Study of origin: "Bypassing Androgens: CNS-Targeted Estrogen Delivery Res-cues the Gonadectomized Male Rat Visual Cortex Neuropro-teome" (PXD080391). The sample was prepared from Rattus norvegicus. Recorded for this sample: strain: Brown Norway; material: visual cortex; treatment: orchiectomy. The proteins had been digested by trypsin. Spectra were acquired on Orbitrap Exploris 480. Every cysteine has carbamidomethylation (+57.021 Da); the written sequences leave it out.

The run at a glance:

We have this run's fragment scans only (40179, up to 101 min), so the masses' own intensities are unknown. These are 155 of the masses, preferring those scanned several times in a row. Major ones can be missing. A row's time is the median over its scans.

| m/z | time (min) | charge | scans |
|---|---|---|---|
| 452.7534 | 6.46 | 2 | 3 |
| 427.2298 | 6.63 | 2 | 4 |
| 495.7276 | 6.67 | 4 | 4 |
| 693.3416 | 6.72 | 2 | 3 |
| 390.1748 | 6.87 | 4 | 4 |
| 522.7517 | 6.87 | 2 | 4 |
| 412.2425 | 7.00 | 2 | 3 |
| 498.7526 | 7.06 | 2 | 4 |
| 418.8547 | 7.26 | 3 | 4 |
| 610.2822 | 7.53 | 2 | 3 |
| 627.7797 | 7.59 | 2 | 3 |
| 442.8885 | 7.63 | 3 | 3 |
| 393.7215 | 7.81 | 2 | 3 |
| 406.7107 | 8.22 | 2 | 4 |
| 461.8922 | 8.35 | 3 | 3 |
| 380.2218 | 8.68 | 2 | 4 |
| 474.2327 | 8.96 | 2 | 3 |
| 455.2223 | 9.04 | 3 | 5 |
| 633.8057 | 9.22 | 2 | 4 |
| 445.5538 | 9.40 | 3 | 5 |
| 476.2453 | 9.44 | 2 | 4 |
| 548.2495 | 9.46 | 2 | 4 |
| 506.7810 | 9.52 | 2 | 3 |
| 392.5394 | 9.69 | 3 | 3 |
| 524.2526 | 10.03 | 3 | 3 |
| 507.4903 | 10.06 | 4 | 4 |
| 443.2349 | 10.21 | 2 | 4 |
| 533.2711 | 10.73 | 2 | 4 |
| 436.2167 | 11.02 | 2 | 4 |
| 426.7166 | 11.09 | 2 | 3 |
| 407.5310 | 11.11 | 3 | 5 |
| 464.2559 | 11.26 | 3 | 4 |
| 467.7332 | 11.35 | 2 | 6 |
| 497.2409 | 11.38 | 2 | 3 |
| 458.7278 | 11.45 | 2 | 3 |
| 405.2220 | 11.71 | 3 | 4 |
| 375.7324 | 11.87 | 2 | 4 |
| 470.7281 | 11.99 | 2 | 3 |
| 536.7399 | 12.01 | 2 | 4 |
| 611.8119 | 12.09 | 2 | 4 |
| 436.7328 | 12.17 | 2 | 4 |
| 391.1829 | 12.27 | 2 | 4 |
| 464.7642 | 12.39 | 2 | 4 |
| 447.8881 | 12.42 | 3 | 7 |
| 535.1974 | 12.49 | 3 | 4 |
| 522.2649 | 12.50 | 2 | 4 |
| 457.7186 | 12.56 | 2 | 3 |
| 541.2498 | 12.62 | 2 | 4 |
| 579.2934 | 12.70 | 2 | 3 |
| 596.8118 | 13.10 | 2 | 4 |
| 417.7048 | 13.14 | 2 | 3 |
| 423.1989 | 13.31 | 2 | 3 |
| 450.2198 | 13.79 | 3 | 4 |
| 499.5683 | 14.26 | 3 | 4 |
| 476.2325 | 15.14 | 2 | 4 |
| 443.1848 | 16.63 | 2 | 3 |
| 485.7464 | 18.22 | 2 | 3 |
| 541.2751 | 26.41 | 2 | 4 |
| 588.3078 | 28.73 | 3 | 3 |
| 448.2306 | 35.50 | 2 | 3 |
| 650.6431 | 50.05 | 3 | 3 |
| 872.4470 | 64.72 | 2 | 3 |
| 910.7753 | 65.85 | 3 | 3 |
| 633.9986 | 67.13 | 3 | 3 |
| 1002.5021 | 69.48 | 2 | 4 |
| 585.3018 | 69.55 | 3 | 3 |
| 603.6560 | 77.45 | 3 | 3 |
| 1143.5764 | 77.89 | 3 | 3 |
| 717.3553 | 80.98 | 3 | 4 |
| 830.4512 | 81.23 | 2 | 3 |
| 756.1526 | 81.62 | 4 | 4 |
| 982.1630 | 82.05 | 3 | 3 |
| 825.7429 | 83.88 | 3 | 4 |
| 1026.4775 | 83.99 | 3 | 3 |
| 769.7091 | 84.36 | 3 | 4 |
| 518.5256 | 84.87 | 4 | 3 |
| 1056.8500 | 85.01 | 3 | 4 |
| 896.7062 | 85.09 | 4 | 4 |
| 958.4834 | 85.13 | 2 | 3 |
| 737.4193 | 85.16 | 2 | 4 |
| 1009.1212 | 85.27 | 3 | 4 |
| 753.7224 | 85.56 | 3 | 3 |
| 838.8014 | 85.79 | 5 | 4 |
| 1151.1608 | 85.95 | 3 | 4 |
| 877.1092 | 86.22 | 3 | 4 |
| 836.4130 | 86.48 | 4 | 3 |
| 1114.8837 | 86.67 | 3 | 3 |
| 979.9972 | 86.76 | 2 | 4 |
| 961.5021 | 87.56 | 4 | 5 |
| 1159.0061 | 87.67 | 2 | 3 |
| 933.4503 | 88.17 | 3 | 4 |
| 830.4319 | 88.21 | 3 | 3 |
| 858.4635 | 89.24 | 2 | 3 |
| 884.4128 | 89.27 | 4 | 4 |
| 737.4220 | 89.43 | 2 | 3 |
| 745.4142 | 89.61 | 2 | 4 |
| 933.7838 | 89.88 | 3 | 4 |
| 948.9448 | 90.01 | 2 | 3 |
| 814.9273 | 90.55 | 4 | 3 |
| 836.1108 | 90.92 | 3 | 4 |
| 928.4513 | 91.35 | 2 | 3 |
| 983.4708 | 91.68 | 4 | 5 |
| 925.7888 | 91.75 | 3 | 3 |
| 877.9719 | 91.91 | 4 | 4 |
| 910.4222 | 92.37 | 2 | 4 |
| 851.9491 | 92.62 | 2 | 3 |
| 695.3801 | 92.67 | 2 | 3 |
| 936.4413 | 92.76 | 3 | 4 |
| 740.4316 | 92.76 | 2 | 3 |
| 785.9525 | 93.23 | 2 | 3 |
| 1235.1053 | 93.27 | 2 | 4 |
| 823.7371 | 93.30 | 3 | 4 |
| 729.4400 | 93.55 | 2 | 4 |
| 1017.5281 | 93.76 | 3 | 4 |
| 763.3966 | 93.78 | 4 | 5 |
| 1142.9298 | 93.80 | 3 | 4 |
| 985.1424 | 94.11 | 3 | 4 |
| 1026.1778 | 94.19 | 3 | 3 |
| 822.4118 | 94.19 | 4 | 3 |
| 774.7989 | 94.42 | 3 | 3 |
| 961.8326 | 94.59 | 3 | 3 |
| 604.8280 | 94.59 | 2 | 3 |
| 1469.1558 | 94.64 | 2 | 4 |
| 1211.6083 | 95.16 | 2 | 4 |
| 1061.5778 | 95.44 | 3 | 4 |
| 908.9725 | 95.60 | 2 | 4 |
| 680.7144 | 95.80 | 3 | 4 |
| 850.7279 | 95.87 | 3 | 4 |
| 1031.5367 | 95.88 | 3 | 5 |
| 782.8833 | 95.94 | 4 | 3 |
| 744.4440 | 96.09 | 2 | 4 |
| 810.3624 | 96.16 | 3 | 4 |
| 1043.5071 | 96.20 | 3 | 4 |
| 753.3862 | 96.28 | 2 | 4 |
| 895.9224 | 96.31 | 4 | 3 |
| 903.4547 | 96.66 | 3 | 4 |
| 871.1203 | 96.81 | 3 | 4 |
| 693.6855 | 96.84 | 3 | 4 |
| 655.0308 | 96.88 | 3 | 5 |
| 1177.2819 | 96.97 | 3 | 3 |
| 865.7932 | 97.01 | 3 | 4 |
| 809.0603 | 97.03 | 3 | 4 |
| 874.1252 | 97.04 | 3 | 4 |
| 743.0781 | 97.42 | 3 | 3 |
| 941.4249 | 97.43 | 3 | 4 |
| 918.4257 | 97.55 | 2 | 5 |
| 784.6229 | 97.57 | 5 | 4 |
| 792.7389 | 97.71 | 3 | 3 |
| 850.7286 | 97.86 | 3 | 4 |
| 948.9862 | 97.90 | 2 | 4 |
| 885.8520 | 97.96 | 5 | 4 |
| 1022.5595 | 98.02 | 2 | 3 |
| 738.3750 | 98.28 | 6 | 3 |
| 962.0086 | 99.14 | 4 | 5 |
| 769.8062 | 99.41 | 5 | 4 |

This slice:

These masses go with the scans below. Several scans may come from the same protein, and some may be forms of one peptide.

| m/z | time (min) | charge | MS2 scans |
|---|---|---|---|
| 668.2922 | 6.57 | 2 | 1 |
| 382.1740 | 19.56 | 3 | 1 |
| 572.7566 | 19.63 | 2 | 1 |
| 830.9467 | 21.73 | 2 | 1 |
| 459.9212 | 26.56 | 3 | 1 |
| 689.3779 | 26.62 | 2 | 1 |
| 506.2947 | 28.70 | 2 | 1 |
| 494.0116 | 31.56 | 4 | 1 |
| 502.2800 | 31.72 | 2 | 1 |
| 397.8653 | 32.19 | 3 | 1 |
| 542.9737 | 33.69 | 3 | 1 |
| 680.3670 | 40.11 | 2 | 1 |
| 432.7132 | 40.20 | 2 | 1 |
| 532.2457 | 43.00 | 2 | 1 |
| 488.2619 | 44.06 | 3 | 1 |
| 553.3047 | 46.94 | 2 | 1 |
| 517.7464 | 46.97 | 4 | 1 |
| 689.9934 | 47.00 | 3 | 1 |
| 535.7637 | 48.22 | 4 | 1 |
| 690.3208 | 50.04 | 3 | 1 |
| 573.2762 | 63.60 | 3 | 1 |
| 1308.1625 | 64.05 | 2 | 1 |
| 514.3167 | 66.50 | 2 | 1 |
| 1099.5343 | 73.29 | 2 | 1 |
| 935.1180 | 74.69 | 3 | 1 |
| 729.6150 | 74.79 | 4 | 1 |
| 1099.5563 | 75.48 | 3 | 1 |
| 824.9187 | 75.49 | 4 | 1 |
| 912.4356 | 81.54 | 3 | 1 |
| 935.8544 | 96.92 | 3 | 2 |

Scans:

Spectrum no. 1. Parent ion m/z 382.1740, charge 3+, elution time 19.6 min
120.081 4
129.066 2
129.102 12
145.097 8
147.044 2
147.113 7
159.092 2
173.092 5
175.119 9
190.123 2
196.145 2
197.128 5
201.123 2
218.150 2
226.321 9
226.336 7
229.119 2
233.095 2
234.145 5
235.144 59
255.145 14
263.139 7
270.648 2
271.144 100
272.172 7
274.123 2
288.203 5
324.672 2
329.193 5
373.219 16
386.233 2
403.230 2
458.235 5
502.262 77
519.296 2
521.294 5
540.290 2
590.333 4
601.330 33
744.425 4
Identified fragments: 175.119 = y1 +R, 288.203 = y2 +L, 403.230 = y3 +D, 540.290 = y4 +H, 270.648 = y4^2, 233.095 = a2
Suggested sequence: MEGGTEHDLR
ID confidence: probable, 90%
Source protein: Arsenite-resistance protein 2 (Srrt, A0A8I6AM26)

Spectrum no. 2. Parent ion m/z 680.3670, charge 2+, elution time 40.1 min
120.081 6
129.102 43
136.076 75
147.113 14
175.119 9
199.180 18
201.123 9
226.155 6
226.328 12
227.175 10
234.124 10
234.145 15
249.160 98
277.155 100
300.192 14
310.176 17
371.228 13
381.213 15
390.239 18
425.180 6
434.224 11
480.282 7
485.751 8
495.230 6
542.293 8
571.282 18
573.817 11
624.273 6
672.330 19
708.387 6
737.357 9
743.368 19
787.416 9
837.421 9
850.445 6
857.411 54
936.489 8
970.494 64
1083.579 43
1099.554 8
Identified fragments: 147.113 = y1 +K, 234.145 = y2 +S, 434.224 = y4 +AE, 571.282 = y5 +H, 672.330 = y6 +T, 743.368 = y7 +A, 857.411 = y8 +N, 970.494 = y9 +L, 485.751 = y9^2, 1083.579 = y10 +I, 542.293 = y10^2, 277.155 = b2 +YL, 390.239 = b3 +I, 129.102 = y1-H2O, 249.160 = a2, 199.180 = internal LI-CO, 227.175 = internal LI, 136.076 = imm(Y)
Suggested sequence: YLILNATHAESK
ID confidence: confident, 99%
Source protein: 14-3-3 protein beta/alpha (Ywhab, P35213)
Probably mixed in: NFYVEHPEVAR, charge 2, m/z 680.84; its peaks: 175.119 = y1, 425.180 = b3, 837.421 = y7, 936.489 = y8, 1099.554 = y9

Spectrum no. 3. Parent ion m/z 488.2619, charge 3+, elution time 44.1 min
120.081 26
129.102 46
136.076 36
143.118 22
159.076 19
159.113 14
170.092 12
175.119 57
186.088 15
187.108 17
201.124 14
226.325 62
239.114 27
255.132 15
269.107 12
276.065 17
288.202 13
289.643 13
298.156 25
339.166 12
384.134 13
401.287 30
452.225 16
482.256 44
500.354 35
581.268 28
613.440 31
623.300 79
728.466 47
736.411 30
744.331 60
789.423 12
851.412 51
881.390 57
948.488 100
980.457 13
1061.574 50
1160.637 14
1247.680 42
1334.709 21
Identified fragments: 175.119 = y1 +R, 288.202 = y2 +L, 736.411 = y5 +REY, 948.488 = y7 +PD, 1061.574 = y8 +I, 1160.637 = y9 +V, 1247.680 = y10 +S, 1334.709 = y11 +S, 482.256 = prec-H2O^3, 136.076 = imm(Y)
Suggested sequence: QSSVIPDREYLR
ID confidence: confident, 99%
Source protein: Pyridoxine-5'-phosphate oxidase (Pnpo, O88794)
Probably mixed in: THMHDLKDVTCDVHYENYR, charge 5, m/z 487.42; its peaks: 239.114 = b2, 452.225 = y3, 581.268 = y4, 744.331 = y5, 881.390 = y6, 980.457 = y7

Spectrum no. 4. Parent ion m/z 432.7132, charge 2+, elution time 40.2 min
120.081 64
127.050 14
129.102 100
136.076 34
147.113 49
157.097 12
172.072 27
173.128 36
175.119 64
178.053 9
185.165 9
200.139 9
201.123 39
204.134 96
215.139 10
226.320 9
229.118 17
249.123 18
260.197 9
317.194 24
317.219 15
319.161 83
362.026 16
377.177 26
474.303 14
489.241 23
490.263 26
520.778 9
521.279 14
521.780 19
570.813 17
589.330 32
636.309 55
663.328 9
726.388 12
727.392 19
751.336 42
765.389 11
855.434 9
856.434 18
Identified fragments: 175.119 = y1 +R, 317.194 = y3 +AA, 489.241 = y5 +GD, 636.309 = y6 +F, 751.336 = y7 +D, 229.118 = b2 +ID, 201.123 = a2, 120.081 = imm(F)
Suggested sequence: IDFGDAAR
ID confidence: confident, 99%
Source protein: Guanine nucleotide-binding protein G(i) subunit alpha-1 (Gnai1, P10824)
Probably mixed in: VGNLTVVGKEHDSVLR, charge 4, m/z 431.49; its peaks: 157.097 = b2, 474.303 = y4, 589.330 = y5, 726.388 = y6, 855.434 = y7

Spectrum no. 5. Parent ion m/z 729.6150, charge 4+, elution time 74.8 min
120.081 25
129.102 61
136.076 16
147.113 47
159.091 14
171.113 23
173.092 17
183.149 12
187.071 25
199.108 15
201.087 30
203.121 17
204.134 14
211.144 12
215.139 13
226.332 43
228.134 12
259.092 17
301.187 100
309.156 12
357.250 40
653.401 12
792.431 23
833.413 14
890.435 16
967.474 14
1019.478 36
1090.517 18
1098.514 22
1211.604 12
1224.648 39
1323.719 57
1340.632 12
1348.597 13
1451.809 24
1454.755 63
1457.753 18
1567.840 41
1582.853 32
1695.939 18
Identified fragments: 147.113 = y1 +K, 357.250 = y3 +PL, 653.401 = y6 +PAQ, 1224.648 = y10, 1323.719 = y11 +V, 1454.755 = y12 +M, 1567.840 = y13 +L, 833.413 = b7, 890.435 = b8 +G, 1019.478 = b9 +E, 1090.517 = b10 +A, 1348.597 = b12 +EE, 129.102 = y1-H2O, 173.092 = internal EA-CO, 183.149 = internal PL-CO, 187.071 = internal EG, 201.087 = internal EA, 211.144 = internal PL, 228.134 = internal LN, 259.092 = internal EE, 120.081 = imm(F), 159.091 = imm(W)
Suggested sequence: KLNFNSEGEAEELMVDNWRPAQPLK
ID confidence: probable, 90%
Source protein: Carbonic anhydrase 2 (Ca2, P27139)

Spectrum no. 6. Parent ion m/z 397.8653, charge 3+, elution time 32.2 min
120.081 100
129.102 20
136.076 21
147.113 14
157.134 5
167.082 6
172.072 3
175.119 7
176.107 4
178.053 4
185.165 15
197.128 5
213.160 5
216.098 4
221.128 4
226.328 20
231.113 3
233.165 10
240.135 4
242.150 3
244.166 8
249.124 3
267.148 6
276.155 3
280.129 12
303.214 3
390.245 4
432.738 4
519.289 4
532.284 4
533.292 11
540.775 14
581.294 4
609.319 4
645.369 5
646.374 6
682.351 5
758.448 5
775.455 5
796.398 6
Identified fragments: 147.113 = y1 +K, 303.214 = y2 +R, 390.245 = y3 +S, 519.289 = y4 +E, 682.351 = y5 +Y, 796.398 = y6 +N, 129.102 = y1-H2O, 267.148 = a2, 216.098 = internal TN, 221.128 = internal FT-CO, 231.113 = internal FT-H2O, 249.124 = internal FT, 120.081 = imm(F), 136.076 = imm(Y)
Suggested sequence: FFTNYESRK
ID confidence: confident, 98%
Source protein: Pyridoxine-5'-phosphate oxidase (Pnpo, O88794)

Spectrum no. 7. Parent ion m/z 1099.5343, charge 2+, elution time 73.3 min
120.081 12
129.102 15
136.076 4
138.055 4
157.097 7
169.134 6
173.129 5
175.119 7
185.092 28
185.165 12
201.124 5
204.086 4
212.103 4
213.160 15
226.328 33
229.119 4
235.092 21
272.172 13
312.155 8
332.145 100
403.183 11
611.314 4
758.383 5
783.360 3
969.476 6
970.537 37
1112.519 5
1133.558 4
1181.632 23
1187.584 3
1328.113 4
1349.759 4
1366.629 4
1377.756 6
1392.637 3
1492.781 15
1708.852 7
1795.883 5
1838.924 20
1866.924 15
Identified fragments: 235.092 = y2 +SE, 332.145 = y3 +P, 403.183 = y4 +A, 213.160 = b2 +LV, 970.537 = b8, 1181.632 = b10 +PN, 1377.756 = b12 +PV, 1492.781 = b13 +D, 1708.852 = b15 +SE, 1795.883 = b16 +S, 1866.924 = b17 +A, 185.165 = a2, 1349.759 = a12, 1838.924 = a17, 157.097 = internal PS-CO, 185.092 = internal PS, 201.124 = internal ID-CO, 212.103 = internal PN, 229.119 = internal ID, 312.155 = internal PVD, 611.314 = internal PERID, 120.081 = imm(F)
Suggested sequence: LVFPERIDPNPVDSESAPSE
ID confidence: probable, 90%
Source protein: TIP41-like protein (Tiprl, A2VCX1)

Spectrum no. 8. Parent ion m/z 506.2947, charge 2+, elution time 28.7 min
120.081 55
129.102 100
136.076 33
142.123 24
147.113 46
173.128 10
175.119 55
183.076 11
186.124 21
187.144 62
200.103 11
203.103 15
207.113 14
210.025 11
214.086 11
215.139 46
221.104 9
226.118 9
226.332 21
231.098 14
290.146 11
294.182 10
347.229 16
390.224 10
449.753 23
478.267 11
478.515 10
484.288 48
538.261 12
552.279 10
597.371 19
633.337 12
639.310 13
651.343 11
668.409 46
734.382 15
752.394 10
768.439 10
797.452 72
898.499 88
Identified fragments: 147.113 = y1 +K, 347.229 = y3 +SI, 484.288 = y4 +H, 597.371 = y5 +L, 668.409 = y6 +A, 797.452 = y7 +E, 898.499 = y8 +T, 449.753 = y8^2, 215.139 = b2 +IT, 752.394 = b7, 129.102 = y1-H2O, 390.224 = y7-H2O^2, 734.382 = b7-H2O, 187.144 = a2, 203.103 = internal TE-CO, 231.098 = internal TE
Suggested sequence: ITEALHSIK
ID confidence: confident, 99%
Source protein: Carbonic anhydrase 2 (Ca2, P27139)

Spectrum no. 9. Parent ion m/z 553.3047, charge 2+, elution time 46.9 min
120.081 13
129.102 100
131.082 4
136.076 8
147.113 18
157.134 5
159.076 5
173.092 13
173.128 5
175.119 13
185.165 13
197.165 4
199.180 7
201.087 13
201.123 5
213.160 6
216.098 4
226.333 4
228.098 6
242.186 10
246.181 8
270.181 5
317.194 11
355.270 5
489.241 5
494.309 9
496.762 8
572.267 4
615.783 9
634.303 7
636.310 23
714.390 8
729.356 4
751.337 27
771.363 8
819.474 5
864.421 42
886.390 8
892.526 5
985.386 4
Compared with scan 4, this peptide measures about 241.18 Da heavier. The peaks in common include scan 4's y1, y3, y5, y6 and y7.
Identified fragments: 175.119 = y1 +R, 317.194 = y3 +AA, 489.241 = y5 +GD, 636.310 = y6 +F, 751.337 = y7 +D, 864.421 = y8 +I, 496.762 = y9^2 +K, 242.186 = b2 +LK, 355.270 = b3 +I, 120.081 = imm(F)
Suggested sequence: LKIDFGDAAR
ID confidence: confident, 99%
Source protein: Guanine nucleotide-binding protein G(i) subunit alpha-1 (Gnai1, P10824)

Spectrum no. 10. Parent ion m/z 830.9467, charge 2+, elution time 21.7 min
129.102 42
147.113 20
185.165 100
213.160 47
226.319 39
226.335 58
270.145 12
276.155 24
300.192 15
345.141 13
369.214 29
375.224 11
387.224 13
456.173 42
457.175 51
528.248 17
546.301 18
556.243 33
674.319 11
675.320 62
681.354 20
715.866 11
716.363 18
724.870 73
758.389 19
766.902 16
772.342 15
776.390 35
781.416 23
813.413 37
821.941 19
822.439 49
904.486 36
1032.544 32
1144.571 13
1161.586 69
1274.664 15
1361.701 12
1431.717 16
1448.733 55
Identified fragments: 147.113 = y1 +K, 276.155 = y2 +E, 546.301 = y4 +RN, 776.390 = y6 +TE, 904.486 = y7 +K, 1032.544 = y8 +Q, 1161.586 = y9 +E, 1274.664 = y10 +I, 1361.701 = y11 +S, 681.354 = y11^2, 1448.733 = y12 +S, 724.870 = y12^2, 781.416 = y13^2 +I, 213.160 = b2 +VI, 300.192 = b3 +S, 387.224 = b4 +S, 129.102 = y1-H2O, 1431.717 = y12-NH3, 715.866 = y12-H2O^2, 716.363 = y12-NH3^2, 369.214 = b4-H2O, 185.165 = a2, 821.941 = prec-H2O^2, 822.439 = prec-NH3^2
Suggested sequence: VISSIEQKTERNEK
ID confidence: confident, 99%
Source protein: 14-3-3 protein beta/alpha (Ywhab, P35213)

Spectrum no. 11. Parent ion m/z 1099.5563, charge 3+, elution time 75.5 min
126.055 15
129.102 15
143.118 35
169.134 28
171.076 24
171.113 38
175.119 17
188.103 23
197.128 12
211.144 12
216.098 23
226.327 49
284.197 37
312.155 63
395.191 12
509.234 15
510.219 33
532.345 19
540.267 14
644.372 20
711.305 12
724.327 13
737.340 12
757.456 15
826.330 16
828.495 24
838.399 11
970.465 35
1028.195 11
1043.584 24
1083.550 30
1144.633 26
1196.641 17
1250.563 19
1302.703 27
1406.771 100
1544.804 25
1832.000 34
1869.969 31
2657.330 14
Identified fragments: 532.345 = y5, 970.465 = y8 +CYD, 1083.550 = y9 +I, 1196.641 = y10 +L, 1406.771 = y12 +PL, 1832.000 = y16, 2657.330 = y24, 216.098 = b2 +QS, 129.102 = y1-H2O, 395.191 = b4-NH3, 509.234 = b5-H2O, 510.219 = b5-NH3, 737.340 = b7-H2O, 838.399 = b8-H2O, 724.327 = b14-H2O^2, 188.103 = a2, 312.155 = internal PVD, 540.267 = internal PVDID
Suggested sequence: QSPVDIDTGTAQHDPSLQPLLICYDKVASK
ID confidence: probable, 90%
Source protein: Carbonic anhydrase 2 (Ca2, P27139)
Probably mixed in: AVLASMDNENM(+15.99)HTPDIGGQGTTSQAIQDIIR, charge 3, m/z 1100.53; its peaks: 171.113 = b2, 175.119 = y1, 284.197 = b3, 644.372 = y5, 757.456 = y6, 828.495 = y7, 1043.584 = y9, 1144.633 = y10, 1302.703 = y12, 1544.804 = y15, 1869.969 = y18

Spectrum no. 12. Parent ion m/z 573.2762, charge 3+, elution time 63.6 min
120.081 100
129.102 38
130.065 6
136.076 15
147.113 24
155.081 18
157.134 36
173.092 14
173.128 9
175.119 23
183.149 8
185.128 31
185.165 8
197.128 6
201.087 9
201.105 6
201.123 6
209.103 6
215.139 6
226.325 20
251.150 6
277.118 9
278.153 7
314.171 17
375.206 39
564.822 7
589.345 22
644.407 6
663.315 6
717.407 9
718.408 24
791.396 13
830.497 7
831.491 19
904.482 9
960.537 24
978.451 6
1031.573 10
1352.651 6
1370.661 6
Identified fragments: 147.113 = y1 +K, 278.153 = y2 +M, 375.206 = y3 +P, 791.396 = y7, 904.482 = y8 +L, 1370.661 = y12, 201.087 = b2 +EA, 129.102 = y1-H2O, 1352.651 = y12-H2O, 173.092 = a2, 120.081 = imm(F)
Suggested sequence: EAFEEAHLTSLDPMK
ID confidence: confident, 99%
Source protein: Pyridoxine-5'-phosphate oxidase (Pnpo, O88794)

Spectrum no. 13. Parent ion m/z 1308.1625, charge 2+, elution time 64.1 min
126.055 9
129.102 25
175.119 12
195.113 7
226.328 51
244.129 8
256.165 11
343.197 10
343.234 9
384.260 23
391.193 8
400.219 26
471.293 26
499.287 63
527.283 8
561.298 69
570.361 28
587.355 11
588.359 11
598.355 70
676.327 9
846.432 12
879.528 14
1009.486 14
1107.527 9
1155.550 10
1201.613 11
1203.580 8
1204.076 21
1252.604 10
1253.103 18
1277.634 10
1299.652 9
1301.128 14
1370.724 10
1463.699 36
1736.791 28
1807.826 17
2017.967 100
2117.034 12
Identified fragments: none
Suggested sequence: none found

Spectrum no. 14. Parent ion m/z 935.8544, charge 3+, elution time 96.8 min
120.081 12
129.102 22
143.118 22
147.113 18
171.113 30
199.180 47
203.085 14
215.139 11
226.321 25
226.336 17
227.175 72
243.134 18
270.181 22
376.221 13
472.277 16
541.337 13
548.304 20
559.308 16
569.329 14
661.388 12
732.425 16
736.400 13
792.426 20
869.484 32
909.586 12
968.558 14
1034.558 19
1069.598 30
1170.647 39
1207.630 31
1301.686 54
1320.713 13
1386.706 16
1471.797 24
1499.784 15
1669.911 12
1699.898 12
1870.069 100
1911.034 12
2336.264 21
Identified fragments: 147.113 = y1 +K, 472.277 = y4 +PEV, 559.308 = y5 +S, 1034.558 = y9, 1386.706 = y12 +SQH, 1499.784 = y13 +L, 1911.034 = y18, 2336.264 = y23, 227.175 = b2 +LL, 129.102 = y1-H2O, 1320.713 = b26-H2O^2, 199.180 = a2, 270.181 = internal VGL, 120.081 = imm(F)
Suggested sequence: LLIEPTAGVGLAAVLSQHFQTVSPEVK at M+1
ID confidence: probable, 90%
Source protein: Serine racemase (Srr, Q76EQ0)

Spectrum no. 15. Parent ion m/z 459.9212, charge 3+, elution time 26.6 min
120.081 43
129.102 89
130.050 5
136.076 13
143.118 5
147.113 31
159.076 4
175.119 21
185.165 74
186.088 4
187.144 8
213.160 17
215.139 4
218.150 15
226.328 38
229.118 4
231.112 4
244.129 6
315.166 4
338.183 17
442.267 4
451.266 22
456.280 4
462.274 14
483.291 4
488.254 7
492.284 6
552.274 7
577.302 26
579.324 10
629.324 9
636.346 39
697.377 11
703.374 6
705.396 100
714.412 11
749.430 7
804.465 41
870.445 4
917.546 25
Identified fragments: 175.119 = y1 +R, 338.183 = y2 +Y, 451.266 = y3 +L, 579.324 = y4 +Q, 636.346 = y5 +G, 749.430 = y6 +L, 129.102 = b2^2 +KK, 629.324 = b5 +NEE, 315.166 = b5^2, 552.274 = y9-H2O^2, 136.076 = imm(Y)
Suggested sequence: KKNEELGQLYR
ID confidence: confident, 99%
Source protein: Pyridoxine-5'-phosphate oxidase (Pnpo, O88794)
Probably mixed in: IVKDLMAK, charge 2, m/z 459.28; its peaks: 147.113 = y1, 213.160 = b2, 218.150 = y2, 456.280 = b4, 462.274 = y4, 577.302 = y5, 705.396 = y6, 804.465 = y7

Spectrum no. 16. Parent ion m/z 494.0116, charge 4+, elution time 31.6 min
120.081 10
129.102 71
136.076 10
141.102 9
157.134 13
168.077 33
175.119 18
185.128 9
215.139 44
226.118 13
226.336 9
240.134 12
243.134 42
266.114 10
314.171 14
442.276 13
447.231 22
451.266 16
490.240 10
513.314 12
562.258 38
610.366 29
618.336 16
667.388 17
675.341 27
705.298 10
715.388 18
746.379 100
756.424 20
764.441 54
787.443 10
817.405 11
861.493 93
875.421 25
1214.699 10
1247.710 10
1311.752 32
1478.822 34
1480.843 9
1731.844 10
Identified fragments: 1731.844 = y14, 675.341 = b11^2, 129.102 = y1-H2O, 120.081 = imm(F), 136.076 = imm(Y)
Suggested sequence: KLPEKEAENYFHSRPK
ID confidence: possible, 60%
Lower-ranked matches: none of these - possible, 40%
Source protein: Pyridoxine-5'-phosphate oxidase (Pnpo, O88794), if the peptide is right
Probably mixed in: LEALDANSR, charge 2, m/z 494.76; its peaks: 175.119 = y1, 243.134 = b2, 314.171 = b3, 447.231 = y4, 562.258 = y5, 746.379 = y7, 875.421 = y8

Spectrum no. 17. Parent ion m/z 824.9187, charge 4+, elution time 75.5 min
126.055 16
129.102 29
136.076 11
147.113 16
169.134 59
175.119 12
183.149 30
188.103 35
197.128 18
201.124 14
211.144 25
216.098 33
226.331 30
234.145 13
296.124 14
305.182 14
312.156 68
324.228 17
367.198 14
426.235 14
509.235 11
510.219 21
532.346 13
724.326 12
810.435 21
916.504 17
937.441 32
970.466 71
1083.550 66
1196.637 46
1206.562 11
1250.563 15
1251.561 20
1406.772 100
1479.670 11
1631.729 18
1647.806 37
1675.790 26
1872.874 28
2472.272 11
Same neutral mass as scan 11, at another charge and at about the same time. The peaks in common include that scan's b2, y5, y8, y9, y10 and y12.
Identified fragments: 147.113 = y1 +K, 234.145 = y2 +S, 305.182 = y3 +A, 532.346 = y5 +KV, 810.435 = y7 +YD, 970.466 = y8 +C, 1083.550 = y9 +I, 1196.637 = y10 +L, 1406.772 = y12 +PL, 916.504 = y16^2, 216.098 = b2 +QS, 129.102 = y1-H2O, 296.124 = b3-NH3, 509.235 = b5-H2O, 510.219 = b5-NH3, 724.326 = b14-H2O^2, 1631.729 = b16-H2O, 1872.874 = b18-H2O, 188.103 = a2, 169.134 = internal PV-CO, 183.149 = internal PL-CO, 197.128 = internal PV, 201.124 = internal SL, 211.144 = internal PL, 312.156 = internal PVD, 324.228 = internal PLL, 426.235 = internal PSLQ, 136.076 = imm(Y)
Suggested sequence: QSPVDIDTGTAQHDPSLQPLLICYDKVASK
ID confidence: probable, 90%
Source protein: Carbonic anhydrase 2 (Ca2, P27139)

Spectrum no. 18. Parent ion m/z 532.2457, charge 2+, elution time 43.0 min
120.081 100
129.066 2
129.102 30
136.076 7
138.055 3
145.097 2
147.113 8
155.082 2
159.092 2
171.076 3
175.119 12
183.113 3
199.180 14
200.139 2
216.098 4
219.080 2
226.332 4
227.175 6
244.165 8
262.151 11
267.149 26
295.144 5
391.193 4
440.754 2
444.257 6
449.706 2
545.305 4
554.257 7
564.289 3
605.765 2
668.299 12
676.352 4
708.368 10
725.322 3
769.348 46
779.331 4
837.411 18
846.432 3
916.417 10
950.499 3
Against scan 6, the neutral mass is about 128.10 Da lighter. Moved by the same mass: that scan's y2 to 175.119 (y1 here), y3 to 262.151 (y2 here), y4 to 391.193 (y3 here), y5 to 554.257 (y4 here), y6 to 668.299 (y5 here).
Identified fragments: 175.119 = y1 +R, 262.151 = y2 +S, 391.193 = y3 +E, 554.257 = y4 +Y, 668.299 = y5 +N, 769.348 = y6 +T, 916.417 = y7 +F, 295.144 = b2 +FF, 449.706 = y7-H2O^2, 267.149 = a2, 216.098 = internal TN, 120.081 = imm(F), 136.076 = imm(Y)
Suggested sequence: FFTNYESR
ID confidence: confident, 99%
Source protein: Pyridoxine-5'-phosphate oxidase (Pnpo, O88794)

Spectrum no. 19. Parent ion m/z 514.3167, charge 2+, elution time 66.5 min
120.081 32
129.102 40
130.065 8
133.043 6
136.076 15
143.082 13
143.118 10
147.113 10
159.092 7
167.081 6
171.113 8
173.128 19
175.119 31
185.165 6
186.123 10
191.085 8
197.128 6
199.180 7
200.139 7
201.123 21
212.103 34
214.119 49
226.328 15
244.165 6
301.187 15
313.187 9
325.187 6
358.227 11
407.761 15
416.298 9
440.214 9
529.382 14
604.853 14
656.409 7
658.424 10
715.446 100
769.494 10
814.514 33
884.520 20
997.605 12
Identified fragments: 147.113 = y1 +K, 301.187 = y3 +PG, 658.424 = y6 +TKK, 186.123 = b2 +KG, 129.102 = y1-H2O
Suggested sequence: KGPSTKKPGK
ID confidence: probable, 90%
Source protein: Tyrosine-protein kinase BAZ1B (Baz1b, A6J0E2)
Probably mixed in: ISMPNIDLNLKGPK, charge 3, m/z 513.96; its peaks: 201.123 = b2, 244.165 = y2, 656.409 = y6, 769.494 = y7, 884.520 = y8, 997.605 = y9

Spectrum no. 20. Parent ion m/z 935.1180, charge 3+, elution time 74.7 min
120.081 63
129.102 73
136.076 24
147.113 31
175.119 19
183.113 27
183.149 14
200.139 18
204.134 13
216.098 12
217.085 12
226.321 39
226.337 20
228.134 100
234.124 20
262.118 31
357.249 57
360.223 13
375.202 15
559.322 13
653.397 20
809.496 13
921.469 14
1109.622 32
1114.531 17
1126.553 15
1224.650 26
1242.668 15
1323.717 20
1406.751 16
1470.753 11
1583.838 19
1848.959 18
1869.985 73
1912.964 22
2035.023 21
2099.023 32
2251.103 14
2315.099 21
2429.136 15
Against scan 5, this peptide measures about 112.10 Da lighter. Recurring here: that scan's y1, y3, y6, y10 and y11.
Identified fragments: 147.113 = y1 +K, 357.249 = y3 +PL, 653.397 = y6 +PAQ, 809.496 = y7 +R, 1109.622 = y9 +NW, 1224.650 = y10 +D, 1323.717 = y11 +V, 1470.753 = y12 +M(+15.99), 1583.838 = y13 +L, 921.469 = y15^2 +EE, 1912.964 = y16 +A, 2099.023 = y18 +GE, 1114.531 = y19^2 +E, 2315.099 = y20 +S, 2429.136 = y21 +N, 228.134 = b2 +LN, 375.202 = b3 +F, 129.102 = y1-H2O, 1406.751 = y12-CH4SO, 1848.959 = y16-CH4SO, 2035.023 = y18-CH4SO, 2251.103 = y20-CH4SO, 200.139 = a2, 234.124 = internal NF-CO, 262.118 = internal NF, 120.081 = imm(F)
Suggested sequence: LNFNSEGEAEELM(+15.99)VDNWRPAQPLK
ID confidence: confident, 99%
Source protein: Carbonic anhydrase 2 (Ca2, P27139)

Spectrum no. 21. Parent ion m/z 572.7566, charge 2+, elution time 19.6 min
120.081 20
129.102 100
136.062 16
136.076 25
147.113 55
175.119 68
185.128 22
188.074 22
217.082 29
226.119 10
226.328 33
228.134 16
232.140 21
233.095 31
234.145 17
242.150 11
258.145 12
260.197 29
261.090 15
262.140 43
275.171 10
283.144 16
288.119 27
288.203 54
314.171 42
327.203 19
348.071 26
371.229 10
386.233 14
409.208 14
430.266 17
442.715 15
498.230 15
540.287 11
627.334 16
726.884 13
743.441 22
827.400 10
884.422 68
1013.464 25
The same neutral mass as scan 1, in a different charge state and at about the same time. Shared peaks include scan 1's y1, y2 and y4.
Identified fragments: 175.119 = y1 +R, 288.203 = y2 +L, 540.287 = y4 +HD, 827.400 = y7 +GTE, 884.422 = y8 +G, 442.715 = y8^2, 1013.464 = y9 +E, 261.090 = b2 +ME, 498.230 = y9-H2O^2, 233.095 = a2, 288.119 = internal GTE
Suggested sequence: MEGGTEHDLR
ID confidence: confident, 99%
Source protein: Arsenite-resistance protein 2 (Srrt, A0A8I6AM26)

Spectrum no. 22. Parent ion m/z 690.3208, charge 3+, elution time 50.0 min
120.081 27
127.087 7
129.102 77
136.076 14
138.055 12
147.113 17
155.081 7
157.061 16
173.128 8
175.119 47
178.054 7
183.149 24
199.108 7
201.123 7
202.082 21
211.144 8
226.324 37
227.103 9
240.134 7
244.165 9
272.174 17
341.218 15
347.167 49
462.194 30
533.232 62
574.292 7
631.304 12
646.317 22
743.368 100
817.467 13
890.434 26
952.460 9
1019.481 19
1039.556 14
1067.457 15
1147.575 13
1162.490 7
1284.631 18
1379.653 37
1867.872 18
Identified fragments: 175.119 = y1 +R, 347.167 = y3 +GD, 462.194 = y4 +N(+0.98), 533.232 = y5 +A, 646.317 = y6 +I, 743.368 = y7 +P, 890.434 = y8 +F, 1019.481 = y9 +E, 1147.575 = y10 +K, 574.292 = y10^2, 1284.631 = y11 +H, 1867.872 = y16, 202.082 = b2 +SN, 1162.490 = b10-NH3, 127.087 = internal GP-CO, 155.081 = internal GP, 183.149 = internal PI-CO, 199.108 = internal PE-CO, 211.144 = internal PI, 227.103 = internal PE, 120.081 = imm(F)
Suggested sequence: SNGPENWHKEFPIAN(+0.98)GDR
ID confidence: confident, 99%
Source protein: Carbonic anhydrase 2 (Ca2, P27139)

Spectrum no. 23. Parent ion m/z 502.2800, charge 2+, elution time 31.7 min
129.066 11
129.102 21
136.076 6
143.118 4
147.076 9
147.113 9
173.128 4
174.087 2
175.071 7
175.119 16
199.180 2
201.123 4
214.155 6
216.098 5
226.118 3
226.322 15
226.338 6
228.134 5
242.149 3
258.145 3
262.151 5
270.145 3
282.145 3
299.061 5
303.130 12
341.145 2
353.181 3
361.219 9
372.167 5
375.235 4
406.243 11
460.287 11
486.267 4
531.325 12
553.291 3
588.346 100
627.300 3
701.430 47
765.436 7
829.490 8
Identified fragments: 175.119 = y1 +R, 262.151 = y2 +S, 361.219 = y3 +V, 460.287 = y4 +V, 531.325 = y5 +A, 588.346 = y6 +G, 701.430 = y7 +I, 829.490 = y8 +Q, 175.071 = b2 +SS, 303.130 = b3 +Q, 406.243 = y8-H2O^2, 147.076 = a2, 129.066 = internal GA, 214.155 = internal QI-CO, 216.098 = internal SQ, 228.134 = internal GAV, 242.149 = internal QI
Suggested sequence: SSQIGAVVSR
ID confidence: confident, 99%
Source protein: Pyridoxine-5'-phosphate oxidase (Pnpo, O88794)

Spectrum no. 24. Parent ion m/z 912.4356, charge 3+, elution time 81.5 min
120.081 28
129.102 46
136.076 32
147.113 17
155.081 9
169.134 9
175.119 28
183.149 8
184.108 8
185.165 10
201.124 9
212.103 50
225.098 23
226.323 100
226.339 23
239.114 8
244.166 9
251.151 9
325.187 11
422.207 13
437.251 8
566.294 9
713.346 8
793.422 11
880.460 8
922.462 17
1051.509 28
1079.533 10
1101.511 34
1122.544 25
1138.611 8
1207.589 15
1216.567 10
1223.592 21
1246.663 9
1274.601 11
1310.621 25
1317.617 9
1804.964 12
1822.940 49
Identified fragments: 175.119 = y1 +R, 437.251 = y3 +YV, 566.294 = y4 +E, 793.422 = y6 +NL, 922.462 = y7 +E, 1051.509 = y8 +E, 1122.544 = y9 +A, 1223.592 = y10 +T, 1310.621 = y11 +S, 1101.511 = b11, 325.187 = internal PNL, 136.076 = imm(Y)
Suggested sequence: YPNPPMGSVSAPNLSTAEENLEYVR
ID confidence: probable, 90%
Source protein: Crk-like protein (Crkl, Q5U2U2)

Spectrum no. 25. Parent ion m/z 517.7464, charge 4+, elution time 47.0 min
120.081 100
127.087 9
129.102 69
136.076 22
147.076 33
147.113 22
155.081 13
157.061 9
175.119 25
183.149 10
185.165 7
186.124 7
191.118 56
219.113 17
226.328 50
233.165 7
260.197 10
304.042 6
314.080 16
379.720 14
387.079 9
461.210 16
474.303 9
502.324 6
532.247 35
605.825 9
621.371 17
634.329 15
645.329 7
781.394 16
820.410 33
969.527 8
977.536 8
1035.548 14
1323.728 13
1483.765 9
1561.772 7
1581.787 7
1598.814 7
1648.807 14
Against scan 22, the neutral mass is about 0.98 Da lighter. Shared peaks include scan 22's y1. Moved by the same mass: scan 22's y4 to 461.210, y5 to 532.247, y6 to 645.329.
Identified fragments: 175.119 = y1 +R, 461.210 = y4 +NGD, 532.247 = y5 +A, 645.329 = y6 +I, 120.081 = imm(F)
Suggested sequence: SNGPENWHKEFPIANGDR
ID confidence: possible, 60%
Lower-ranked matches: none of these - possible, 40%
Source protein: Carbonic anhydrase 2 (Ca2, P27139), if the peptide is right

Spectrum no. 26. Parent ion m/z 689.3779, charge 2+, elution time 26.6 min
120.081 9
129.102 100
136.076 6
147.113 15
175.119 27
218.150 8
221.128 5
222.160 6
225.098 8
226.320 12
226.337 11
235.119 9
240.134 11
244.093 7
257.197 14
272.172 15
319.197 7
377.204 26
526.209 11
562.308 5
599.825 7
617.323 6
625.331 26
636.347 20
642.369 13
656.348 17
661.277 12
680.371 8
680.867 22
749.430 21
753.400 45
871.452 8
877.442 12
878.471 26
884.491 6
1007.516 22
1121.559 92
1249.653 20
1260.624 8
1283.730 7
The same neutral mass as scan 15, at another charge and at about the same time. Recurring here: that scan's y1, y5 and y6.
Identified fragments: 175.119 = y1 +R, 636.347 = y5, 749.430 = y6 +L, 878.471 = y7 +E, 1007.516 = y8 +E, 1121.559 = y9 +N, 1249.653 = y10 +K, 625.331 = y10^2, 257.197 = b2 +KK, 680.371 = prec-H2O^2, 680.867 = prec-NH3^2, 244.093 = internal NE, 136.076 = imm(Y)
Suggested sequence: KKNEELGQLYR
ID confidence: confident, 99%
Source protein: Pyridoxine-5'-phosphate oxidase (Pnpo, O88794)

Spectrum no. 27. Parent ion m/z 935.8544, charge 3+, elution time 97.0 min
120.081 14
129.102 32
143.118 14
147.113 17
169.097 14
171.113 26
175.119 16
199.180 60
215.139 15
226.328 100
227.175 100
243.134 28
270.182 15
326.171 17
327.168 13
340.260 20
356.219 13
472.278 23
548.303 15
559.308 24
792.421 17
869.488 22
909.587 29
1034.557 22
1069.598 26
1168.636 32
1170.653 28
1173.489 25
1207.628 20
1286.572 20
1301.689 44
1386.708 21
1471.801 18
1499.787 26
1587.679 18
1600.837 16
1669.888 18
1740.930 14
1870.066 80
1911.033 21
Identified fragments: 147.113 = y1 +K, 472.278 = y4 +PEV, 559.308 = y5 +S, 1034.557 = y9, 1386.708 = y12 +SQH, 1499.787 = y13 +L, 1669.888 = y15 +AV, 1740.930 = y16 +A, 1911.033 = y18 +GL, 1168.636 = y23^2, 227.175 = b2 +LL, 340.260 = b3 +I, 129.102 = y1-H2O, 199.180 = a2, 143.118 = internal GL-CO, 171.113 = internal GL, 215.139 = internal IE-CO, 243.134 = internal IE, 270.182 = internal VGL, 326.171 = internal PEV, 327.168 = internal PTAG, 356.219 = internal LIE, 120.081 = imm(F)
Suggested sequence: LLIEPTAGVGLAAVLSQHFQTVSPEVK at M+1
ID confidence: confident, 99%
Source protein: Serine racemase (Srr, Q76EQ0)

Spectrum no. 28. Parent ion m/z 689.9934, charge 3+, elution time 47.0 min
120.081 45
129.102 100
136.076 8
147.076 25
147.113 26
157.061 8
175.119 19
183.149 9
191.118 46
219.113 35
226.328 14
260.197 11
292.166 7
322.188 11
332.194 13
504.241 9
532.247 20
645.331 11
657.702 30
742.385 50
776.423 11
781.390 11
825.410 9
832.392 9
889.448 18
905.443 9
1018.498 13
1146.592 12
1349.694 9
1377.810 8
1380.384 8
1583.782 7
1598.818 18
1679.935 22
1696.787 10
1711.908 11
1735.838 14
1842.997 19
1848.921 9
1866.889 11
Compared with scan 22, the neutral mass is about 0.98 Da lighter. The peaks in common include that scan's y1. Shifted by that mass: that scan's y5 to 532.247, y6 to 645.331, y7 to 742.385, y8 to 889.448, y9 to 1018.498.
Identified fragments: 175.119 = y1 +R, 532.247 = y5, 645.331 = y6 +I, 742.385 = y7 +P, 889.448 = y8 +F, 1018.498 = y9 +E, 1146.592 = y10 +K, 1583.782 = y13 +NWH, 905.443 = y15^2 +PE, 1866.889 = y16 +G, 120.081 = imm(F)
Suggested sequence: SNGPENWHKEFPIANGDR
ID confidence: confident, 99%
Source protein: Carbonic anhydrase 2 (Ca2, P27139)

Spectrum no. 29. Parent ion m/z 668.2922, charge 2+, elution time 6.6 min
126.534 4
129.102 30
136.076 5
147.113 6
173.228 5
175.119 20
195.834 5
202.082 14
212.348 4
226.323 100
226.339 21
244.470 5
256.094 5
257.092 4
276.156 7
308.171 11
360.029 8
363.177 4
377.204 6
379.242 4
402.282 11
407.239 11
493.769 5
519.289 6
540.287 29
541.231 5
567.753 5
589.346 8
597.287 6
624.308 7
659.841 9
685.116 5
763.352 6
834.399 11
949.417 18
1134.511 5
Identified fragments: 175.119 = y1 +R, 519.289 = y4 +KSE, 763.352 = y6 +ED, 834.399 = y7 +A, 949.417 = y8 +D, 1134.511 = y10 +NA, 567.753 = y10^2, 202.082 = b2 +NS
Suggested sequence: NSNADAEDKSER
ID confidence: confident, 99%
Source protein: Polyglutamine-binding protein 1 (Pqbp1, Q6PCT5)

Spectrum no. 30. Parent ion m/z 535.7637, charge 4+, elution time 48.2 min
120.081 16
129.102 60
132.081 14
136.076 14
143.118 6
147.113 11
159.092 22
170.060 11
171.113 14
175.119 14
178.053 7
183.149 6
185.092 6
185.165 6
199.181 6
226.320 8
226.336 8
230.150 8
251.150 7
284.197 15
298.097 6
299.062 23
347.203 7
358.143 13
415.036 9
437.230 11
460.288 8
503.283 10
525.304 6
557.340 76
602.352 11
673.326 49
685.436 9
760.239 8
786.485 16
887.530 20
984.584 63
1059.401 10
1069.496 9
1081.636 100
Identified fragments: 175.119 = y1 +R, 347.203 = y3 +TA, 460.288 = y4 +L, 557.340 = y5 +P, 685.436 = y6 +K, 786.485 = y7 +T, 887.530 = y8 +T, 984.584 = y9 +P, 1081.636 = y10 +P, 437.230 = b3 +WLH, 1059.401 = b8, 230.150 = internal TK, 251.150 = internal LH, 298.097 = internal HC, 525.304 = internal PPTTK, 159.092 = imm(W)
Suggested sequence: WLHCMTDDPPTTKPLTAR
ID confidence: confident, 99%
Source protein: NADH dehydrogenase [ubiquinone] 1 alpha subcomplex subunit 12 (Ndufa12, F1LXA0)

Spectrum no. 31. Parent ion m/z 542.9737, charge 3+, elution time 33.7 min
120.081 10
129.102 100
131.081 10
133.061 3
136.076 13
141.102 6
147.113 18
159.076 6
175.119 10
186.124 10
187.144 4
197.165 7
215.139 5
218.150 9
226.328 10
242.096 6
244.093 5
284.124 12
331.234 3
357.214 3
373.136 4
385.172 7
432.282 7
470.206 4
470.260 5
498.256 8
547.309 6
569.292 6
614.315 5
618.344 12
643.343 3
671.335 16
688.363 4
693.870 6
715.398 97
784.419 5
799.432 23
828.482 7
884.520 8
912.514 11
Identified fragments: 147.113 = y1 +K, 218.150 = y2 +A, 331.234 = y3 +L, 432.282 = y4 +T, 547.309 = y5 +D, 618.344 = y6 +A, 715.398 = y7 +P, 828.482 = y8 +I, 357.214 = b3 +KID, 614.315 = b5 +QE, 671.335 = b6 +G, 799.432 = b7 +K, 912.514 = b8 +I, 129.102 = y1-H2O, 643.343 = a6, 884.520 = a8, 186.124 = internal GK, 187.144 = internal TL-CO, 215.139 = internal TL, 244.093 = internal DQ, 284.124 = internal PAD, 373.136 = internal DQE, 385.172 = internal PADT, 498.256 = internal PADTL, 569.292 = internal PADTLA
Suggested sequence: KIDQEGKIPADTLAK
ID confidence: confident, 99%
Source protein: Complex I assembly factor ACAD9, mitochondrial (Acad9, B1WC61)

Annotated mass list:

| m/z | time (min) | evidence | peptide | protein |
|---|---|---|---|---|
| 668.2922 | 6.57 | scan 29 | NSNADAEDKSER | Pqbp1 |
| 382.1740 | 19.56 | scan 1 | MEGGTEHDLR | Srrt |
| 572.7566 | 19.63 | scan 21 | MEGGTEHDLR | Srrt |
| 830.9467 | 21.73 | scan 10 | VISSIEQKTERNEK | Ywhab |
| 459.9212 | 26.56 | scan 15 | KKNEELGQLYR | Pnpo |
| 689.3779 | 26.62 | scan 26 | KKNEELGQLYR | Pnpo |
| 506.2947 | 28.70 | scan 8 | ITEALHSIK | Ca2 |
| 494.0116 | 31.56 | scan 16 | KLPEKEAENYFHSRPK (uncertain) | Pnpo, if the peptide is right |
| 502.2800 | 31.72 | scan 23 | SSQIGAVVSR | Pnpo |
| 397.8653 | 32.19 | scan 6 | FFTNYESRK | Pnpo |
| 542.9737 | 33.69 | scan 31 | KIDQEGKIPADTLAK | Acad9 |
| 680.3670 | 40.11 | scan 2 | YLILNATHAESK | Ywhab |
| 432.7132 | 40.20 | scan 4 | IDFGDAAR | Gnai1 |
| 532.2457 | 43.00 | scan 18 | FFTNYESR | Pnpo |
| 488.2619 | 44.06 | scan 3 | QSSVIPDREYLR | Pnpo |
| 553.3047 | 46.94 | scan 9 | LKIDFGDAAR | Gnai1 |
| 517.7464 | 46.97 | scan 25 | SNGPENWHKEFPIANGDR (uncertain) | Ca2, if the peptide is right |
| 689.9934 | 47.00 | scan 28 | SNGPENWHKEFPIANGDR | Ca2 |
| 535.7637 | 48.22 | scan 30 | WLHCMTDDPPTTKPLTAR | Ndufa12 |
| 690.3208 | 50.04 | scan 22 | SNGPENWHKEFPIAN(+0.98)GDR | Ca2 |
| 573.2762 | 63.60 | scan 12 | EAFEEAHLTSLDPMK | Pnpo |
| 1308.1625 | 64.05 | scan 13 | unlabelled | - |
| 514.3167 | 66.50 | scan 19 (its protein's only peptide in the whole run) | KGPSTKKPGK | Baz1b (rests on one peptide) |
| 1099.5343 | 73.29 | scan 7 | LVFPERIDPNPVDSESAPSE | Tiprl |
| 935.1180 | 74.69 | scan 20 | LNFNSEGEAEELM(+15.99)VDNWRPAQPLK | Ca2 |
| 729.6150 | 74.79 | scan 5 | KLNFNSEGEAEELMVDNWRPAQPLK | Ca2 |
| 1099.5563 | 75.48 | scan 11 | QSPVDIDTGTAQHDPSLQPLLICYDKVASK | Ca2 |
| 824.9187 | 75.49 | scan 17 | QSPVDIDTGTAQHDPSLQPLLICYDKVASK | Ca2 |
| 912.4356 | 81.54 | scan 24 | YPNPPMGSVSAPNLSTAEENLEYVR | Crkl |
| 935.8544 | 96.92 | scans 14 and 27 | LLIEPTAGVGLAAVLSQHFQTVSPEVK at M+1 | Srr |

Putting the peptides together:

- Scans 2 and 10: 2 peptides of 14-3-3 protein beta/alpha (Ywhab, P35213). These scans cover residues 63-76 and 106-117 of its 246 residues.
- Scans 3, 6, 12, 15, 18, 23 and 26: 6 peptides of Pyridoxine-5'-phosphate oxidase (Pnpo, O88794). These scans cover residues 46-60, 109-117 and 164-196 of its 261 residues. Scan 16 may belong here too.
- Scans 4 and 9: 2 peptides of Guanine nucleotide-binding protein G(i) subunit alpha-1 (Gnai1, P10824). These scans cover residues 91-100 of its 354 residues.
- Scans 5, 8, 11, 17, 20, 22 and 28: 5 peptides of Carbonic anhydrase 2 (Ca2, P27139). These scans cover residues 10-57, 159-167 and 227-251 of its 260 residues. Scan 25 may belong here too.